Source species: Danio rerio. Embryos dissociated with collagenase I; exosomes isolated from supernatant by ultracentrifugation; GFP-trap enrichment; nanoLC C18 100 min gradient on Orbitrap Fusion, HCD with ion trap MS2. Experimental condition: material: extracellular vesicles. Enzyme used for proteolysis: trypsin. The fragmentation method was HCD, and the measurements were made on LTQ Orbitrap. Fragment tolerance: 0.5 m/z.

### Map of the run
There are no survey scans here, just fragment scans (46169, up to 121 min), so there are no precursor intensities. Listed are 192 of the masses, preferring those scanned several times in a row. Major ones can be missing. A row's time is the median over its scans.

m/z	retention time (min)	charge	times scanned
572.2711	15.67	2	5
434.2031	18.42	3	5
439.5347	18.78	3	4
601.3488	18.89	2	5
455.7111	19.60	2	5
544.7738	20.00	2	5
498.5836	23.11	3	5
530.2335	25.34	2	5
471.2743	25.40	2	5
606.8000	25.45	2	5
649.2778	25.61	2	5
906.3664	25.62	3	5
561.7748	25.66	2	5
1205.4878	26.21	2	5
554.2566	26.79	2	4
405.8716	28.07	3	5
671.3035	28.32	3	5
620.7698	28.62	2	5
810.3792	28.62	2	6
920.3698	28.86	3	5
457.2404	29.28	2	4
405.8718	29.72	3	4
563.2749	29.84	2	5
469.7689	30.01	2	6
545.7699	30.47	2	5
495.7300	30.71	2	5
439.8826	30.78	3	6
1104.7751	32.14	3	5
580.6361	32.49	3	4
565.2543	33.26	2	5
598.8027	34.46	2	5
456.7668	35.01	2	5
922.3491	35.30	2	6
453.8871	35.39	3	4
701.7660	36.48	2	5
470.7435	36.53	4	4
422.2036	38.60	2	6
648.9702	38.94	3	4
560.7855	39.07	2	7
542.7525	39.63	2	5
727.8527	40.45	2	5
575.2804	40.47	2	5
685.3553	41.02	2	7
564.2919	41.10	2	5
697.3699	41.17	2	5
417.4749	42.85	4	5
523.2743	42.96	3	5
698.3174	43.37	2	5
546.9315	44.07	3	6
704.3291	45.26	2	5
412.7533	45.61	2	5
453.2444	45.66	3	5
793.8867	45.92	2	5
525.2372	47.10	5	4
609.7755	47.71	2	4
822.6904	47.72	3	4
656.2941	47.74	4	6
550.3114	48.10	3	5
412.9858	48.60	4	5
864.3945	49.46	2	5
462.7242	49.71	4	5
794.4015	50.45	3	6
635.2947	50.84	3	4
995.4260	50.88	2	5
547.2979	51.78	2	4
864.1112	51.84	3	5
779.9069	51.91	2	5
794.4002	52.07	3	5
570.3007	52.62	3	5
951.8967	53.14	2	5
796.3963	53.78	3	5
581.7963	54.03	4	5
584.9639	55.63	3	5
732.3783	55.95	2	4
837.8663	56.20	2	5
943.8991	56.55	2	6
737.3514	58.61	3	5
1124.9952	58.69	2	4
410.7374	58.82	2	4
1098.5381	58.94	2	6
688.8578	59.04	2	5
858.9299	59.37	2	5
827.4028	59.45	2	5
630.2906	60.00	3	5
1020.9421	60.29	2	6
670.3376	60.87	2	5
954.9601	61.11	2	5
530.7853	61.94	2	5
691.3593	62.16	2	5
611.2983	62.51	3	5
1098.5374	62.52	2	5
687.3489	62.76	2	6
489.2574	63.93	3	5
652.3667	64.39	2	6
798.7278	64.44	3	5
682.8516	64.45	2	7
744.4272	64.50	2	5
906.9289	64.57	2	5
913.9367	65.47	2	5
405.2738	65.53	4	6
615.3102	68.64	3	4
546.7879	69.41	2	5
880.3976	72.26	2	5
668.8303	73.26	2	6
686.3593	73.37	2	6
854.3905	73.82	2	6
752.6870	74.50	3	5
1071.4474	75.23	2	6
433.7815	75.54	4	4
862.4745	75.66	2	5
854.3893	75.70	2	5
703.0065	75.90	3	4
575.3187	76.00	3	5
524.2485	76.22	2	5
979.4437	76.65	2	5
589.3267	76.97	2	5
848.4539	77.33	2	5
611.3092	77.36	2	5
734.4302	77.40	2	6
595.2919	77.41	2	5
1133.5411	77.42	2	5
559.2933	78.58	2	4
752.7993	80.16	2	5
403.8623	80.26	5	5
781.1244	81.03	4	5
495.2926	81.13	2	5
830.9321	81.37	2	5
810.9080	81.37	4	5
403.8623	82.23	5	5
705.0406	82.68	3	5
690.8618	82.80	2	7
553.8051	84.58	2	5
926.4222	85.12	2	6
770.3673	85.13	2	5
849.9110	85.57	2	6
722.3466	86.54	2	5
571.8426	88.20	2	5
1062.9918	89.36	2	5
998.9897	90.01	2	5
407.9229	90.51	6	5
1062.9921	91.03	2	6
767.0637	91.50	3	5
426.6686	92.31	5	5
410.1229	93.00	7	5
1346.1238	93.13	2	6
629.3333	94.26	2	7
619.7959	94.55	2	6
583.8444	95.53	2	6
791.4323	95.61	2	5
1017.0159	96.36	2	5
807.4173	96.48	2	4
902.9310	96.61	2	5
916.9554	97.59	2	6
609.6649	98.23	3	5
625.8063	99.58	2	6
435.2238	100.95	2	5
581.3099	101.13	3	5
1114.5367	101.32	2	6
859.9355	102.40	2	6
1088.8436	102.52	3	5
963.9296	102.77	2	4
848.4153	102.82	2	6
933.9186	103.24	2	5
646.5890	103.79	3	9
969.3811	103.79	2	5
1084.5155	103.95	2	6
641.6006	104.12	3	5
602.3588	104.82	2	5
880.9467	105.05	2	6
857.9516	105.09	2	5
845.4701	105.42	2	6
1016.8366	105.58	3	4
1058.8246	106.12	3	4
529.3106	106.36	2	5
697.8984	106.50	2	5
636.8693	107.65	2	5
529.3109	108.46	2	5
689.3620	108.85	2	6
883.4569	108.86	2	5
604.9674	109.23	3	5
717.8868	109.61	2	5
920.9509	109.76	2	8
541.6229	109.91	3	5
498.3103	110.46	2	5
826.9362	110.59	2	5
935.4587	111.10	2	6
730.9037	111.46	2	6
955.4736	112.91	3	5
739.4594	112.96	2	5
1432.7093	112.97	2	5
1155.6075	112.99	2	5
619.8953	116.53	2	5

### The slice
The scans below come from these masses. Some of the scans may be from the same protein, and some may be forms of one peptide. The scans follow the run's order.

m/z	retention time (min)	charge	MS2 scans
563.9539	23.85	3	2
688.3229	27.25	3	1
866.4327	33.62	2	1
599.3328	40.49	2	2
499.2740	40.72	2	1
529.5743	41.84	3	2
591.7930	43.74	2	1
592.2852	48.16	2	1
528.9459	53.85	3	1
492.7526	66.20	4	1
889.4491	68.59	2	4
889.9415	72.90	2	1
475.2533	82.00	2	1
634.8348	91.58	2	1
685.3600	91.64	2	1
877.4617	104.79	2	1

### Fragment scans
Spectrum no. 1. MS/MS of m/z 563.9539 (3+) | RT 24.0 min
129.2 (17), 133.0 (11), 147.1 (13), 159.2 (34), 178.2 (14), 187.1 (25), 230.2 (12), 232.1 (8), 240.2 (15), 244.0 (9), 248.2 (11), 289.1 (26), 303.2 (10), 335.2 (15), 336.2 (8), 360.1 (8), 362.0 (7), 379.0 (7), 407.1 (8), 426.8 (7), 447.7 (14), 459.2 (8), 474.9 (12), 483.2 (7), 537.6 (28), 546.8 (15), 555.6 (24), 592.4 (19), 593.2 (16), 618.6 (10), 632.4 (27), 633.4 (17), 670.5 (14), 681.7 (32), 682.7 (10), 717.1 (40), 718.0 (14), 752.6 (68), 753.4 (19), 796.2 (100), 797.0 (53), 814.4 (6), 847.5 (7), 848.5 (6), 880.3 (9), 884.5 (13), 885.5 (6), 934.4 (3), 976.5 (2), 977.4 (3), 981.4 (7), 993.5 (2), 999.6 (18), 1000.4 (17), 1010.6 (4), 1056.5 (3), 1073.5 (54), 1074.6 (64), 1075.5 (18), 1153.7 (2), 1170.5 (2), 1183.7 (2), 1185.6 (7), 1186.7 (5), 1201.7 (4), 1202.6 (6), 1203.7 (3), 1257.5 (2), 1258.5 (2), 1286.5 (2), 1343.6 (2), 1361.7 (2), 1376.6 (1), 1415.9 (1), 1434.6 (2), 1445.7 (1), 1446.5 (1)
Fragment matches: 147.1 is y1 +K | 248.2 is y2 +T | 335.2 is y3 +S | 632.4 is y6 +PSI | 847.5 is y8 +SK | 976.5 is y9 +E | 1073.5 is y10 +P | 537.6 is y10²⁺ | 1201.7 is y11 +Q | 1361.7 is y12 +C[Carbamidomethyl] | 681.7 is y12²⁺ | 717.1 is y13²⁺ +A | 752.6 is y14²⁺ +A | 796.2 is y15²⁺ +S | 187.1 is b2 +VS | 129.2 is y1-H2O | 1183.7 is y11-H2O | 592.4 is y11-H2O²⁺ | 240.2 is b3-H2O | 159.2 is a2 | 230.2 is a3 or y2-H2O
Top hit: VSAAC[Carbamidomethyl]QPESKPSISTK 99%
From: Vitellogenin 3, phosvitinless isoform X1 (vtg3, A0AC58GPD5)

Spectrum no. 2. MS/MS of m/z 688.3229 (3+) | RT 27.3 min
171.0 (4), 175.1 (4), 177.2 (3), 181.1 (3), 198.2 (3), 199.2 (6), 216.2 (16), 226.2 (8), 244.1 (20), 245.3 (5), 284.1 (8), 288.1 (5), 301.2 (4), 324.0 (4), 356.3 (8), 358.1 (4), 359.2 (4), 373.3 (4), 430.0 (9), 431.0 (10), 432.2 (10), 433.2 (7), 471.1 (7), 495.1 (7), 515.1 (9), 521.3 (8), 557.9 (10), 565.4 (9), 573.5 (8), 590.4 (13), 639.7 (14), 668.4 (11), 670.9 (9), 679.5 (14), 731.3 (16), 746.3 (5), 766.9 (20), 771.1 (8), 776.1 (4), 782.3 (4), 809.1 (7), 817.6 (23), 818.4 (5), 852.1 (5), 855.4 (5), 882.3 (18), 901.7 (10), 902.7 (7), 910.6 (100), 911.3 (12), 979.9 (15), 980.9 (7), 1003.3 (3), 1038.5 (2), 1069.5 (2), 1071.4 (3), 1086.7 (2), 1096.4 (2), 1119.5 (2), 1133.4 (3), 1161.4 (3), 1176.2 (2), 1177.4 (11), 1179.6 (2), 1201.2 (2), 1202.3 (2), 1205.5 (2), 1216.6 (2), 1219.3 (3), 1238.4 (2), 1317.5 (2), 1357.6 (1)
Fragment matches: 175.1 is y1 +R | 431.0 is y3 +QQ | 679.5 is y5 +FT | 1177.4 is y10 | 731.3 is y12²⁺ +QR | 817.6 is y14²⁺ +TA | 882.3 is y15²⁺ +E | 910.6 is y16²⁺ +G | 244.1 is b2 +NE | 301.2 is b3 +G | 430.0 is b4 +E | 515.1 is y4-NH3 | 901.7 is y16-H2O²⁺ or y16-NH3²⁺
Top hit: NEGETAQRPDNTAFTQQR 99%
From: Cell cycle control protein (tmem30b, Q6GMG4)

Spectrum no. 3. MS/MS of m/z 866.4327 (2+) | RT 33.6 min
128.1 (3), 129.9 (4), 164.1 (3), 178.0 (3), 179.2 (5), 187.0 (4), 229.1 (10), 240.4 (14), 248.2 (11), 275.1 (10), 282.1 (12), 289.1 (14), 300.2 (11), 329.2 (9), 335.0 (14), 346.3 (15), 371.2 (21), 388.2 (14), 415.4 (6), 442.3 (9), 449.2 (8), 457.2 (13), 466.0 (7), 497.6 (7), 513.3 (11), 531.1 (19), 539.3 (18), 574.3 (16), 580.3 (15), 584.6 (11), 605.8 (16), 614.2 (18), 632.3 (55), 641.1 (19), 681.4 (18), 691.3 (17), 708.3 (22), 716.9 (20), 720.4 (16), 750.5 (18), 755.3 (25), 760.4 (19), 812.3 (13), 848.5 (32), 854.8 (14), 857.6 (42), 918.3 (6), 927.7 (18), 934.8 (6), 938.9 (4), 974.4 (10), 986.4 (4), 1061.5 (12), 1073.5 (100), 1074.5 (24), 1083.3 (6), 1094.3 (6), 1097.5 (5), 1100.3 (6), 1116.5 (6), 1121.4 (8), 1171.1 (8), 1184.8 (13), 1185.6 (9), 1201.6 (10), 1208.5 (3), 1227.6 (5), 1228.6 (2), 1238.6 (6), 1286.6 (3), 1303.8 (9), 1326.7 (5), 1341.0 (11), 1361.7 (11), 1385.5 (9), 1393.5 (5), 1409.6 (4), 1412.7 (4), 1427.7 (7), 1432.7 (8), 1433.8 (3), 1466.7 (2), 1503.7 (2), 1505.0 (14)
Compared with scan 1, the neutral mass is about 42.01 Da heavier. Shared peaks include scan 1's y2, y3, y6, y10, y11, y12, y12²⁺ and y13²⁺. Shifted by that mass: that scan's b2 to 229.1.
Fragment matches: 248.2 is y2 +TK | 335.0 is y3 +S | 632.3 is y6 +PSI | 760.4 is y7 +K | 1073.5 is y10 +PES | 1201.6 is y11 +Q | 1361.7 is y12 +C[Carbamidomethyl] | 681.4 is y12²⁺ | 1432.7 is y13 +A | 716.9 is y13²⁺ | 1503.7 is y14 +A | 229.1 is b2 +[Acetyl]-VS | 371.2 is b4 +AA | 531.1 is b5 +C[Carbamidomethyl] | 1100.3 is b10 | 129.9 is y1-NH3 | 614.2 is y6-H2O | 282.1 is b3-H2O | 1466.7 is b14-H2O | 857.6 is precursor-H2O²⁺ | 1074.5 is y10 M+1 | 1433.8 is y13 M+1
Top hit: [Acetyl]-VSAAC[Carbamidomethyl]QPESKPSISTK 85%; else anything else 15%
From: Vitellogenin 3, phosvitinless isoform X1 (vtg3, A0AC58GPD5)

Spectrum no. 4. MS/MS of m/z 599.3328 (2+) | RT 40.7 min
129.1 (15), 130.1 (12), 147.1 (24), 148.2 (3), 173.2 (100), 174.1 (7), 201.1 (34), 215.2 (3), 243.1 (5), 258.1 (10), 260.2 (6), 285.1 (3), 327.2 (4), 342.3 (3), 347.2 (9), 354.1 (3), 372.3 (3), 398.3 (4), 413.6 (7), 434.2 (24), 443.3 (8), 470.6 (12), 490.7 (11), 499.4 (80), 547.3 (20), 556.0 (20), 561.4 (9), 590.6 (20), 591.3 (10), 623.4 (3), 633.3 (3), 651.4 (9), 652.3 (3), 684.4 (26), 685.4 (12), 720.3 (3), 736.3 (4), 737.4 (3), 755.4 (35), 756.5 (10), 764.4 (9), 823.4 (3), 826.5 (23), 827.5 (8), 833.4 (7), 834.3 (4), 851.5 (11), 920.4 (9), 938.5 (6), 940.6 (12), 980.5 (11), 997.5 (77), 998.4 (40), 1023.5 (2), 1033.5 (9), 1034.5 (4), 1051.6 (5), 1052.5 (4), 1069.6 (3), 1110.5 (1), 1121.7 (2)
Fragment matches: 147.1 is y1 +K | 260.2 is y2 +I | 347.2 is y3 +S | 434.2 is y4 +S | 547.3 is y5 +L | 684.4 is y6 +H | 755.4 is y7 +A | 826.5 is y8 +A | 940.6 is y9 +N | 470.6 is y9²⁺ | 997.5 is y10 +G | 499.4 is y10²⁺ | 1110.5 is y11 +L | 556.0 is y11²⁺ | 201.1 is b2 +SL | 258.1 is b3 +G | 372.3 is b4 +N | 443.3 is b5 +A | 651.4 is b7 +AH | 764.4 is b8 +L | 851.5 is b9 +S | 938.5 is b10 +S | 1051.6 is b11 +I | 129.1 is y1-H2O | 243.1 is y2-NH3 | 980.5 is y10-NH3 | 354.1 is b4-H2O | 633.3 is b7-H2O | 833.4 is b9-H2O | 920.4 is b10-H2O | 1033.5 is b11-H2O | 173.2 is a2 | 623.4 is a7 | 823.4 is a9 | 1023.5 is a11 | 590.6 is precursor-H2O²⁺ | 652.3 is b7 M+1 | 685.4 is y6 M+1 | 756.5 is y7 M+1 | 827.5 is y8 M+1 | 998.4 is y10 M+1 | 1052.5 is b11 M+1
Top hit: SLGNAAHLSSIK 99%
From: Vitellogenin 3, phosvitinless isoform X1 (vtg3, A0AC58GPD5)

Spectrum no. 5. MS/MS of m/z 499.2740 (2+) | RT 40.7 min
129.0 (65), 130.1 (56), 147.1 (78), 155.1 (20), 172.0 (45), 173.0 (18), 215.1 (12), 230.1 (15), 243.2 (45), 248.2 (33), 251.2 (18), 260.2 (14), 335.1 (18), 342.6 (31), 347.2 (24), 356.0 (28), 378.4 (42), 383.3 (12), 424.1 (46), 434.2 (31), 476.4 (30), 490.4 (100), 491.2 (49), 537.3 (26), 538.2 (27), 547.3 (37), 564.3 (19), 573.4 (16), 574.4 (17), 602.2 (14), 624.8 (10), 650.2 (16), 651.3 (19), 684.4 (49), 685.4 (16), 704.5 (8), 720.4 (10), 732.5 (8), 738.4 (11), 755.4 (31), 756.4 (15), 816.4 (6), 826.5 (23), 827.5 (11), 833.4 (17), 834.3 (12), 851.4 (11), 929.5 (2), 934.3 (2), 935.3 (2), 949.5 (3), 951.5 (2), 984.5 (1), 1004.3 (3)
Against scan 4, the neutral mass is about 200.12 Da lighter. Recurring here: scan 4's y1, y2, y3, y4, y5, y6, y7 and y8. Shifted by that mass: scan 4's b4 to 172.0 (b2 here), b5 to 243.2 (b3 here), b8 to 564.3 (b6 here), b9 to 651.3 (b7 here), b11 to 851.4 (b9 here).
Fragment matches: 147.1 is y1 +K | 260.2 is y2 +I | 347.2 is y3 +S | 434.2 is y4 +S | 547.3 is y5 +L | 684.4 is y6 +H | 342.6 is y6²⁺ | 755.4 is y7 +A | 378.4 is y7²⁺ | 826.5 is y8 +A | 172.0 is b2 +GN | 243.2 is b3 +A | 564.3 is b6 +AHL | 651.3 is b7 +S | 851.4 is b9 +SI | 129.0 is y1-H2O | 155.1 is b2-NH3 | 720.4 is b8-H2O | 833.4 is b9-H2O | 215.1 is a3 | 738.4 is b8 or y7-NH3 | 490.4 is precursor-H2O²⁺ | 685.4 is y6 M+1 | 756.4 is y7 M+1 | 827.5 is y8 M+1 | 834.3 is b9-H2O M+1
Top hit: GNAAHLSSIK 99%
From: Vitellogenin 3, phosvitinless isoform X1 (vtg3, A0AC58GPD5)

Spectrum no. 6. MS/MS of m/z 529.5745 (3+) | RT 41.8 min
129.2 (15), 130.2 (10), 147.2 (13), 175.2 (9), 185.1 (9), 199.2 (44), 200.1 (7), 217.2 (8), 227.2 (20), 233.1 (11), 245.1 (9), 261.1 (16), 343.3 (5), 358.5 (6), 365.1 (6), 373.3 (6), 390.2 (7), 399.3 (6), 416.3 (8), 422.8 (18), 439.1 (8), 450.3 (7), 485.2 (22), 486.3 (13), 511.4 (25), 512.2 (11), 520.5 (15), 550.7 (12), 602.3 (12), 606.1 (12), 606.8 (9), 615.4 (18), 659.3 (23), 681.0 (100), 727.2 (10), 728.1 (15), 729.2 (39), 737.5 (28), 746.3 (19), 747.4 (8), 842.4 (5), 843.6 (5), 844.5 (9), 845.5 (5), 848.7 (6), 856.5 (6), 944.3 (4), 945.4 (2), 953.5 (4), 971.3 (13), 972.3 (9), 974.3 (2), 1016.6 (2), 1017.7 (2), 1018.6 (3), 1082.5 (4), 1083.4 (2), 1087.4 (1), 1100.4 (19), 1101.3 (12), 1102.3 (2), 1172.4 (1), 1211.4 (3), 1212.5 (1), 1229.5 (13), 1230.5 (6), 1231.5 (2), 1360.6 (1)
Fragment matches: 147.2 is y1 +K | 856.5 is y6 | 971.3 is y7 +D | 1100.4 is y8 +E | 550.7 is y8²⁺ | 1229.5 is y9 +E | 615.4 is y9²⁺ | 1360.6 is y10 +M | 681.0 is y10²⁺ | 737.5 is y11²⁺ +L | 227.2 is b2 +LL | 953.5 is y7-H2O | 1082.5 is y8-H2O | 1211.4 is y9-H2O | 842.4 is b7-H2O | 199.2 is a2 | 972.3 is y7 M+1 | 1083.4 is y8-H2O M+1 | 1101.3 is y8 M+1 | 1212.5 is y9-H2O M+1 | 1230.5 is y9 M+1
Top hit: LLMEEDEEC[Carbamidomethyl]YKK 99%
From: Large ribosomal subunit protein uL18 (rpl5b, Q6IQB1)

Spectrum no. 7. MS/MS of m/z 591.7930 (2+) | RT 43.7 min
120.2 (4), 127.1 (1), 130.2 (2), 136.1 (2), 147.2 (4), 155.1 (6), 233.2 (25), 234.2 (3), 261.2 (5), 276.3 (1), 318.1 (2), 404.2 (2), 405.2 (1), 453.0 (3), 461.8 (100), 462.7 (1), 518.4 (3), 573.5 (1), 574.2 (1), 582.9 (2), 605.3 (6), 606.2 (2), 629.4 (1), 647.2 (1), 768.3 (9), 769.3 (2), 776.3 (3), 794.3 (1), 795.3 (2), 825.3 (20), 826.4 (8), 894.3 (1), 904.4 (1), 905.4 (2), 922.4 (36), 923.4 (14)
Fragment matches: 147.2 is y1 +K | 404.2 is y4 +GAE | 605.3 is y6 +SN | 768.3 is y7 +Y | 825.3 is y8 +G | 922.4 is y9 +P | 461.8 is y9²⁺ | 261.2 is b2 +FL | 905.4 is y9-NH3 | 233.2 is a2 | 136.1 is immonium Y | 606.2 is y6 M+1 | 769.3 is y7 M+1 | 826.4 is y8 M+1 | 923.4 is y9 M+1
Top hit: FLPGYSNGAEK 99%
From: Vitellogenin 3, phosvitinless isoform X1 (vtg3, A0AC58GPD5)

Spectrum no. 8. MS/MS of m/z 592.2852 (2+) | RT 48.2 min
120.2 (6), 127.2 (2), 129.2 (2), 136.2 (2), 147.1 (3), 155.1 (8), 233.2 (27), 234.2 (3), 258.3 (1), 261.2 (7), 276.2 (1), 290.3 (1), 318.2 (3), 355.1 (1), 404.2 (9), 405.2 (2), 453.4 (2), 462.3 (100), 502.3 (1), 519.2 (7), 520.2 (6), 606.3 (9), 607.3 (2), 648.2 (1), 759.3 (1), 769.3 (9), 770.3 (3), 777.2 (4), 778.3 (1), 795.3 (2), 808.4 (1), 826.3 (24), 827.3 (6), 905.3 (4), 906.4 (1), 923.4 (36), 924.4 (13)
Compared with scan 7, this peptide measures about 0.98 Da heavier. Shared peaks include scan 7's b2, y1, y4 and y9²⁺.
Fragment matches: 147.1 is y1 +K | 404.2 is y4 +GAE | 519.2 is y5 +N[Deamidated] | 606.3 is y6 +S | 769.3 is y7 +Y | 826.3 is y8 +G | 923.4 is y9 +P | 462.3 is y9²⁺ | 261.2 is b2 +FL | 905.3 is y9-H2O | 453.4 is y9-H2O²⁺ | 233.2 is a2 | 136.2 is immonium Y | 405.2 is y4 M+1 | 607.3 is y6 M+1 | 770.3 is y7 M+1 | 827.3 is y8 M+1 | 924.4 is y9 M+1
Top hit: FLPGYSN[Deamidated]GAEK 95%
From: Vitellogenin 3, phosvitinless isoform X1 (vtg3, A0AC58GPD5)

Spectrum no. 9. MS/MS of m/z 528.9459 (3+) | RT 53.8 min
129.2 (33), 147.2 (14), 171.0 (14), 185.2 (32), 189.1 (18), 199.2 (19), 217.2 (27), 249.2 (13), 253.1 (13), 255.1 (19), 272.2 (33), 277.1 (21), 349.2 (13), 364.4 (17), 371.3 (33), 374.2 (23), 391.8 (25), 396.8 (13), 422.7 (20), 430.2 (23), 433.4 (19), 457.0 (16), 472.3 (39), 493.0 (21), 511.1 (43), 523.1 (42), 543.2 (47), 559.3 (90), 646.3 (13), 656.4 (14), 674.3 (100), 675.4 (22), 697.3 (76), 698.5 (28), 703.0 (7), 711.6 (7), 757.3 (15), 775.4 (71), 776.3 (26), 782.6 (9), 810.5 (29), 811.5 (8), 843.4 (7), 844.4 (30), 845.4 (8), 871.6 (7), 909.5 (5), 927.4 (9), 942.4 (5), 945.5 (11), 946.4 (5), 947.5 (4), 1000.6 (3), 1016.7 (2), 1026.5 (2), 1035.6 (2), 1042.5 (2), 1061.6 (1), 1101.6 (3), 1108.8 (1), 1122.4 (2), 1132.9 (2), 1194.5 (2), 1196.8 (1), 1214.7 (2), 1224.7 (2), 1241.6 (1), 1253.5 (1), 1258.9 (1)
Fragment matches: 272.2 is y2 +PR | 371.3 is y3 +V | 472.3 is y4 +T | 559.3 is y5 +S | 674.3 is y6 +D | 775.4 is y7 +T | 945.5 is y9 +GL | 1042.5 is y10 +P | 430.2 is b4 | 543.2 is b5 +I | 697.3 is b7 +PG | 349.2 is b7²⁺ | 810.5 is b8 +L | 1026.5 is b10 +TD | 1214.7 is b12 +ST | 255.1 is y2-NH3 | 656.4 is y6-H2O | 757.3 is y7-H2O | 396.8 is b8-H2O²⁺ | 523.1 is precursor-H2O³⁺ | 675.4 is y6 M+1 | 698.5 is b7 M+1 | 776.3 is y7 M+1 | 811.5 is b8 M+1 | 946.4 is y9 M+1
Top hit: GEKDIPGLTDSTVPR 99%
From: 40S ribosomal protein S6 (rps6, Q6DHL6)

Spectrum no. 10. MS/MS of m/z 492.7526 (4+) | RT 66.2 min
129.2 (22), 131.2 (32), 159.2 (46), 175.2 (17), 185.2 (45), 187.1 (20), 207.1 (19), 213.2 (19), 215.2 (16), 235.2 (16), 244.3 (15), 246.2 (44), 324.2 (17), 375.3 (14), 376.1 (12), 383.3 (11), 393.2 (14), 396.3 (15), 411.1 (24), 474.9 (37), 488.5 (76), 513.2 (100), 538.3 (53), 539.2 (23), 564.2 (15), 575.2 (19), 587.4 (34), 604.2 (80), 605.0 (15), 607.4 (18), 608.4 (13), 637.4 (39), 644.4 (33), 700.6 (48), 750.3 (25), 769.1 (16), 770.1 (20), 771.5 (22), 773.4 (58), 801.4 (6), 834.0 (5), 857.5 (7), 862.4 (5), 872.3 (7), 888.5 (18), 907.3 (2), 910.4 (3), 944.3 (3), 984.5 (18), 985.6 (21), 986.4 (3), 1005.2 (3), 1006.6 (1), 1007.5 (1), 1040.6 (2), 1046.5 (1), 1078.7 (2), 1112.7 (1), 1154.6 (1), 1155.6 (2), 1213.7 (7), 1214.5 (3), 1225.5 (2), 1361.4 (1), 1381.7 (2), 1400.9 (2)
Fragment matches: 175.2 is y1 +R | 246.2 is y2 +A | 375.3 is y3 +E | 538.3 is y4 +Y | 637.4 is y5 +V | 750.3 is y6 +L | 1112.7 is y9 +KPH | 1213.7 is y10 +T | 607.4 is y10²⁺ | 700.6 is y11²⁺ +W | 769.1 is y12²⁺ +H | 513.2 is y12³⁺ | 604.2 is y14³⁺ +SW | 888.5 is b15-H2O²⁺ | 131.2 is a2 | 575.2 is y13³⁺ or b14³⁺ | 984.5 is b8 or y8 | 488.5 is precursor-H2O⁴⁺ | 539.2 is y4 M+1 | 1214.5 is y10 M+1
Top hit: GTSWHWTKPHLVYEAR 99%
From: Vitellogenin 3, phosvitinless isoform X1 (vtg3, A0AC58GPD5)

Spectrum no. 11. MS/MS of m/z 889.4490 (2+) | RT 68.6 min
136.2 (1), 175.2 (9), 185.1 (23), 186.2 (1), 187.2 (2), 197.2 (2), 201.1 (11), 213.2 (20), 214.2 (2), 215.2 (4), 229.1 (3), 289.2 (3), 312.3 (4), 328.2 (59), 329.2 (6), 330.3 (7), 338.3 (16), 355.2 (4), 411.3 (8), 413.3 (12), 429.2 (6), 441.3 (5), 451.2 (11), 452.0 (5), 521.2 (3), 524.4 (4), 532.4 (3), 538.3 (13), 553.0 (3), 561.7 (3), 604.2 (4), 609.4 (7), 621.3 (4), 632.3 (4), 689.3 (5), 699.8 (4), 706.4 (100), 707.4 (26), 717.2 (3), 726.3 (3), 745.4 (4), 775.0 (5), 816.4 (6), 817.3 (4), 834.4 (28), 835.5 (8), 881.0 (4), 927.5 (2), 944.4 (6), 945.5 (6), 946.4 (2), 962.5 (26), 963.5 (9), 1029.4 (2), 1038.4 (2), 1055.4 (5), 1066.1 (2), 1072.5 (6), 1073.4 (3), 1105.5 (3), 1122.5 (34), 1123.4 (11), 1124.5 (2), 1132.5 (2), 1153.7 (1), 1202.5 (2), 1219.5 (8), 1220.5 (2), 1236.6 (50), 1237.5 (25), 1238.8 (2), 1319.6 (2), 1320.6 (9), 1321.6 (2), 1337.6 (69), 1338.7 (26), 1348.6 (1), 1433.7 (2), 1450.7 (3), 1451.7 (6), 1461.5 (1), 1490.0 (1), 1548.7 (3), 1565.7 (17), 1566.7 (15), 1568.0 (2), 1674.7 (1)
Fragment matches: 175.2 is y1 +R | 338.3 is y2 +Y | 451.2 is y3 +L | 538.3 is y4 +S | 609.4 is y5 +A | 706.4 is y6 +P | 834.4 is y7 +Q | 962.5 is y8 +Q | 1122.5 is y9 +C[Carbamidomethyl] | 561.7 is y9²⁺ | 1236.6 is y10 +N | 1337.6 is y11 +T | 1450.7 is y12 +I | 1565.7 is y13 +D | 213.2 is b2 +IV | 328.2 is b3 +D | 441.3 is b4 +I | 944.4 is b8 | 1072.5 is b9 +Q | 521.2 is y4-NH3 | 689.3 is y6-NH3 | 945.5 is y8-NH3 | 1105.5 is y9-NH3 | 1219.5 is y10-NH3 | 1319.6 is y11-H2O | 1320.6 is y11-NH3 | 1433.7 is y12-NH3 | 1548.7 is y13-NH3 | 524.4 is b5-H2O | 927.5 is b8-NH3 | 1055.4 is b9-NH3 | 185.1 is a2 | 413.3 is a4 | 452.0 is y3 M+1 | 707.4 is y6 M+1 | 835.5 is y7 M+1 | 946.4 is y8-NH3 M+1 | 963.5 is y8 M+1 | 1073.4 is b9 M+1 | 1123.4 is y9 M+1 | 1220.5 is y10-NH3 M+1 | 1237.5 is y10 M+1 | 1321.6 is y11-NH3 M+1 | 1338.7 is y11 M+1 | 1566.7 is y13 M+1
Top hit: IVDITNC[Carbamidomethyl]QQPASLYR 99%
From: Vitellogenin 3, phosvitinless isoform X1 (vtg3, A0AC58GPD5)

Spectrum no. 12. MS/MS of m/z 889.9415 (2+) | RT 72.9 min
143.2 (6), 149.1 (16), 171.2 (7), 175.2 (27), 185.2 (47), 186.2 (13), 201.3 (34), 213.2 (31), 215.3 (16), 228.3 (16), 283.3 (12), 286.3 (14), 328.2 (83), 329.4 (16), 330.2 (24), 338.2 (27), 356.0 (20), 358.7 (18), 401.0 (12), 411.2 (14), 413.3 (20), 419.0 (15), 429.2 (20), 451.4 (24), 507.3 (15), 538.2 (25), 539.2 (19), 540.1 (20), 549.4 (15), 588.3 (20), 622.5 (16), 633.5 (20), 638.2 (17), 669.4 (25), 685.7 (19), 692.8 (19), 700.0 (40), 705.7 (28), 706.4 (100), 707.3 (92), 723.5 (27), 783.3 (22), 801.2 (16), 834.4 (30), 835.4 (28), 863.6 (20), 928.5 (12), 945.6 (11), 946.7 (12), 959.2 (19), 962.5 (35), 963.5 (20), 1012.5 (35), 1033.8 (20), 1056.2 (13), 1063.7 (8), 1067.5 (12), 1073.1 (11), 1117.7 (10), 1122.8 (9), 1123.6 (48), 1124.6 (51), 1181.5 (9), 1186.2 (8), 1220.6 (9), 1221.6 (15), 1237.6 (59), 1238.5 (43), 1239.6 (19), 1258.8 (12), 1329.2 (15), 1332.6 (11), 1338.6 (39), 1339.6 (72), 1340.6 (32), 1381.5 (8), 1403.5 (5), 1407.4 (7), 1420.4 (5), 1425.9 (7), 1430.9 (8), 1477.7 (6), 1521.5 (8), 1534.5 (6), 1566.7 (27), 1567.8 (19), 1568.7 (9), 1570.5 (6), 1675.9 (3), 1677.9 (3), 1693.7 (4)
Fragment matches: 175.2 is y1 +R | 338.2 is y2 +Y | 451.4 is y3 +L | 538.2 is y4 +S | 706.4 is y6 +PA | 1123.6 is y9 +C[Carbamidomethyl]QQ[Deamidated] | 1237.6 is y10 +N | 1338.6 is y11 +T | 1566.7 is y13 +DI | 213.2 is b2 +IV | 328.2 is b3 +D | 1220.6 is y10-NH3 | 185.2 is a2 | 413.3 is a4 | 1238.5 is y10 M+1 | 1567.8 is y13 M+1
Top hit: IVDITNC[Carbamidomethyl]QQ[Deamidated]PASLYR 45%; else IVDITNC[Carbamidomethyl]Q[Deamidated]QPASLYR 45%
From: Vitellogenin 3, phosvitinless isoform X1 (vtg3, A0AC58GPD5)

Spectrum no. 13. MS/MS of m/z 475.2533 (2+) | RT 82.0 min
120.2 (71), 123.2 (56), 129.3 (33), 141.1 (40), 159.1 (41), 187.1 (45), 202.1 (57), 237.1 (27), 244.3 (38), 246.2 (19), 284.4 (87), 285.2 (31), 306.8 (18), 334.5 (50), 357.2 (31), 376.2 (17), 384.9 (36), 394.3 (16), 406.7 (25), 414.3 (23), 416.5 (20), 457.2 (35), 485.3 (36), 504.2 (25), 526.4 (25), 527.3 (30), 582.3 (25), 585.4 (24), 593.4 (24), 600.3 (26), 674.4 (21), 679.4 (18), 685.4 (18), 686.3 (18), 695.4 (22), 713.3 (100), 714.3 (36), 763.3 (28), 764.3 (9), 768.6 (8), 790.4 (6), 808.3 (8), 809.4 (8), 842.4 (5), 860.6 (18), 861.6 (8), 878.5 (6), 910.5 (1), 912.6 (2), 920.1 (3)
Fragment matches: 237.1 is y2 +FA | 593.4 is y5 +KDL | 763.3 is y7 +GL | 878.5 is y8 +D | 187.1 is b2 +AD | 357.2 is b4 +GL | 485.3 is b5 +K | 600.3 is b6 +D | 713.3 is b7 +L | 582.3 is b6-H2O | 695.4 is b7-H2O | 842.4 is b8-H2O | 159.1 is a2 | 685.4 is a7 | 120.2 is immonium F | 714.3 is b7 M+1 | 764.3 is y7 M+1
Top hit: ADGLKDLFA 99%
From: Vitellogenin 3, phosvitinless isoform X1 (vtg3, A0AC58GPD5)

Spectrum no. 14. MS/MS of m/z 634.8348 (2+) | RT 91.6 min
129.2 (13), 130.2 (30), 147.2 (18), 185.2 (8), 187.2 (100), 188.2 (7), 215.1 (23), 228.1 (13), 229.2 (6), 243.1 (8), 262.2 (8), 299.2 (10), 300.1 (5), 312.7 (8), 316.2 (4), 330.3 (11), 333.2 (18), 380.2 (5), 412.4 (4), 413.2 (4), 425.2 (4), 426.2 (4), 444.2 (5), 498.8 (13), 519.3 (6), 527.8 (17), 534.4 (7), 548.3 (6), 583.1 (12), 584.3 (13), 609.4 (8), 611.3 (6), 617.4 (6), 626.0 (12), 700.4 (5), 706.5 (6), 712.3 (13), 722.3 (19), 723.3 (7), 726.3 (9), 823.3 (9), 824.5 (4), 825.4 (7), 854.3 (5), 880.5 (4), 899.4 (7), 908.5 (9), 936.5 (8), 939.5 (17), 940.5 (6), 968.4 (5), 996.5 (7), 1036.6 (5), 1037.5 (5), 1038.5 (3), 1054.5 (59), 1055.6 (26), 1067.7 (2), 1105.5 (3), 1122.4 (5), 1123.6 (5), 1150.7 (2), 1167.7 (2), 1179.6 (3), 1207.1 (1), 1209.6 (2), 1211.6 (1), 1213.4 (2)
Fragment matches: 147.2 is y1 +K | 333.2 is y2 +W | 712.3 is y5 +EHL | 825.4 is y6 +L | 413.2 is y6²⁺ | 939.5 is y7 +N | 1054.5 is y8 +D | 527.8 is y8²⁺ | 1167.7 is y9 +L | 584.3 is y9²⁺ | 215.1 is b2 +TL | 330.3 is b3 +D | 444.2 is b4 +N | 823.3 is b7 +LEH | 936.5 is b8 +L | 1122.4 is b9 +W | 130.2 is y1-NH3 | 316.2 is y2-NH3 | 1036.6 is y8-H2O | 1150.7 is y9-NH3 | 426.2 is b4-H2O | 1105.5 is b9-NH3 | 187.2 is a2 | 908.5 is a8 | 626.0 is precursor-H2O²⁺ | 824.5 is b7 M+1 | 940.5 is y7 M+1 | 1055.6 is y8 M+1
Top hit: TLDNLEHLWK 99%
From: Vitellogenin 3, phosvitinless isoform X1 (vtg3, A0AC58GPD5)

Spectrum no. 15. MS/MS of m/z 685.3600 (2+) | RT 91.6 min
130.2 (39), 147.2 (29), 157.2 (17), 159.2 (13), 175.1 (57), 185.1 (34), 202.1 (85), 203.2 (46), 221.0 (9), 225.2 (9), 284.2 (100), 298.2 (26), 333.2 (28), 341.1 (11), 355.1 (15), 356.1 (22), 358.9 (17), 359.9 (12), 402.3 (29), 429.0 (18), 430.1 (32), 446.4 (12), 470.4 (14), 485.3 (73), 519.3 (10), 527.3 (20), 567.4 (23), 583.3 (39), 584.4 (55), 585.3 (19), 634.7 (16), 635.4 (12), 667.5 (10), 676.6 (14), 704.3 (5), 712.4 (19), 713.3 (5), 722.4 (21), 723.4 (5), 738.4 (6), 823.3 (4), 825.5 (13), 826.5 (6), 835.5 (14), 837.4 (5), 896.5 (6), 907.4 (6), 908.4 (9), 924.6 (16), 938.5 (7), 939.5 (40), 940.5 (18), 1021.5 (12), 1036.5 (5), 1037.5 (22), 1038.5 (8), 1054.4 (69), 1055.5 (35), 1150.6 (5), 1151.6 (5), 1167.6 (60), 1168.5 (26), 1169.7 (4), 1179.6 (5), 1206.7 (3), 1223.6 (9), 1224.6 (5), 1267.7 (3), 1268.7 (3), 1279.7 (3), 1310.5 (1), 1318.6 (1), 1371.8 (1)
Against scan 14, the neutral mass is about 101.05 Da heavier. Shared peaks include scan 14's y1, y2, y5, y6, y7, y8, y9 and y9²⁺. Shifted by that mass: that scan's b7 to 924.6 (b8 here), b8 to 1037.5 (b9 here), b9 to 1223.6 (b10 here).
Fragment matches: 147.2 is y1 +K | 333.2 is y2 +W | 446.4 is y3 +L | 583.3 is y4 +H | 712.4 is y5 +E | 825.5 is y6 +L | 939.5 is y7 +N | 470.4 is y7²⁺ | 1054.4 is y8 +D | 1167.6 is y9 +L | 584.4 is y9²⁺ | 1268.7 is y10 +T | 924.6 is b8 | 1037.5 is b9 +L | 1223.6 is b10 +W | 1036.5 is y8-H2O | 1150.6 is y9-NH3 | 185.1 is b2-H2O | 298.2 is b3-H2O | 527.3 is b5-H2O | 907.4 is b8-NH3 | 1206.7 is b10-NH3 | 175.1 is a2 | 896.5 is a8 | 676.6 is precursor-H2O²⁺ | 159.2 is immonium W | 713.3 is y5 M+1 | 826.5 is y6 M+1 | 940.5 is y7 M+1 | 1038.5 is b9 M+1 | 1055.5 is y8 M+1 | 1151.6 is y9-NH3 M+1 | 1168.5 is y9 M+1 | 1224.6 is b10 M+1
Top hit: TTLDNLEHLWK 99%
From: Vitellogenin 3, phosvitinless isoform X1 (vtg3, A0AC58GPD5)

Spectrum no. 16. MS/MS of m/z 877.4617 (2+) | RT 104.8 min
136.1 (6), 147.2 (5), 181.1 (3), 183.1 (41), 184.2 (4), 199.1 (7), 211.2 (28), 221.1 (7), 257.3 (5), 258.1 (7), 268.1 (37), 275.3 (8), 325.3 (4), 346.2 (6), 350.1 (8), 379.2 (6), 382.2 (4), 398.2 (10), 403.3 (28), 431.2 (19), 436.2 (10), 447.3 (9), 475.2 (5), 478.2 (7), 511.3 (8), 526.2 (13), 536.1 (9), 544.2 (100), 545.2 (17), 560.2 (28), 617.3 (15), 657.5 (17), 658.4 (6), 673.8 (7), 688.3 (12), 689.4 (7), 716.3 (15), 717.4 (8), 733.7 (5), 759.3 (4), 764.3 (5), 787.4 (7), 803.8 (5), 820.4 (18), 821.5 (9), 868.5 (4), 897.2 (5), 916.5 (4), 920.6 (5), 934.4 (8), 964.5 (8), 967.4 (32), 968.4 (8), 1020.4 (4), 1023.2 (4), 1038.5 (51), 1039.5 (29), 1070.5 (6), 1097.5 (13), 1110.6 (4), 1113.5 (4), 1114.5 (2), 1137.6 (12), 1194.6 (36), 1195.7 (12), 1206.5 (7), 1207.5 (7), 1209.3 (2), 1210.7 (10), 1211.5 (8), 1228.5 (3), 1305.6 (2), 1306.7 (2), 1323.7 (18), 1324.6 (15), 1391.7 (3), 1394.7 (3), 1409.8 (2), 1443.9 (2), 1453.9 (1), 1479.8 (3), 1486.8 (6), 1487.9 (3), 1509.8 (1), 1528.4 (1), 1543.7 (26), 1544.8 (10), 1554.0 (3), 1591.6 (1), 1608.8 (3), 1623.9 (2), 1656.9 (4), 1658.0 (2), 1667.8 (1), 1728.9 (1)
Fragment matches: 147.2 is y1 +K | 346.2 is y3 +AQ | 447.3 is y4 +T | 544.2 is y5 +P | 657.5 is y6 +L | 820.4 is y7 +Y | 967.4 is y8 +F | 1038.5 is y9 +A | 1137.6 is y10 +V | 1194.6 is y11 +G | 1323.7 is y12 +E | 1486.8 is y13 +Y | 1543.7 is y14 +G | 1656.9 is y15 +L | 211.2 is b2 +PL | 268.1 is b3 +G | 431.2 is b4 +Y | 560.2 is b5 +E | 617.3 is b6 +G | 716.3 is b7 +V | 787.4 is b8 +A | 934.4 is b9 +F | 1097.5 is b10 +Y | 1210.7 is b11 +L | 1479.8 is b14 +PTA | 258.1 is y2-NH3 | 526.2 is y5-H2O | 1020.4 is y9-H2O | 1305.6 is y12-H2O | 916.5 is b9-H2O | 1391.7 is b13-NH3 | 183.1 is a2 | 403.3 is a4 | 688.3 is a7 | 759.3 is a8 | 868.5 is precursor-H2O²⁺ | 136.1 is immonium Y | 545.2 is y5 M+1 | 658.4 is y6 M+1 | 717.4 is b7 M+1 | 821.5 is y7 M+1 | 968.4 is y8 M+1 | 1039.5 is y9 M+1 | 1195.7 is y11 M+1 | 1211.5 is b11 M+1 | 1324.6 is y12 M+1 | 1487.9 is y13 M+1 | 1544.8 is y14 M+1 | 1658.0 is y15 M+1
Top hit: PLGYEGVAFYLPTAQK 99%
From: Vitellogenin 3, phosvitinless isoform X1 (vtg3, A0AC58GPD5)

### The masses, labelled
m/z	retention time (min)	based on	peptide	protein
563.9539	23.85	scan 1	VSAAC[Carbamidomethyl]QPESKPSISTK	vtg3
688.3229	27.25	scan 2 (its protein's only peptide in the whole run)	NEGETAQRPDNTAFTQQR	tmem30b (rests on one peptide)
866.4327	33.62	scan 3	[Acetyl]-VSAAC[Carbamidomethyl]QPESKPSISTK	vtg3
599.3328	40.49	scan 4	SLGNAAHLSSIK	vtg3
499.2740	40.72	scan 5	GNAAHLSSIK	vtg3
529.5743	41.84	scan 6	LLMEEDEEC[Carbamidomethyl]YKK	rpl5b
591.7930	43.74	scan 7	FLPGYSNGAEK	vtg3
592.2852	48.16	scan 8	FLPGYSN[Deamidated]GAEK	vtg3
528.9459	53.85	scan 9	GEKDIPGLTDSTVPR	rps6
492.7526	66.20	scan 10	GTSWHWTKPHLVYEAR	vtg3
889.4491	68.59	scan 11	IVDITNC[Carbamidomethyl]QQPASLYR	vtg3
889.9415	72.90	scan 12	IVDITNC[Carbamidomethyl]QQ[Deamidated]PASLYR (site uncertain)	vtg3
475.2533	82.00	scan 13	ADGLKDLFA	vtg3
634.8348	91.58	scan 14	TLDNLEHLWK	vtg3
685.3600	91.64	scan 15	TTLDNLEHLWK	vtg3
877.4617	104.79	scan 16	PLGYEGVAFYLPTAQK	vtg3

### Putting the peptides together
- Scans 1, 3, 4, 5, 7, 8, 10, 11, 12, 13, 14, 15 and 16: 10 peptides of Vitellogenin 3, phosvitinless isoform X1 (vtg3, A0AC58GPD5). These scans cover residues 194-208, 355-365, 495-506, 511-521, 695-703, 786-801, 1097-1112 and 1162-1177 of its 1265 residues.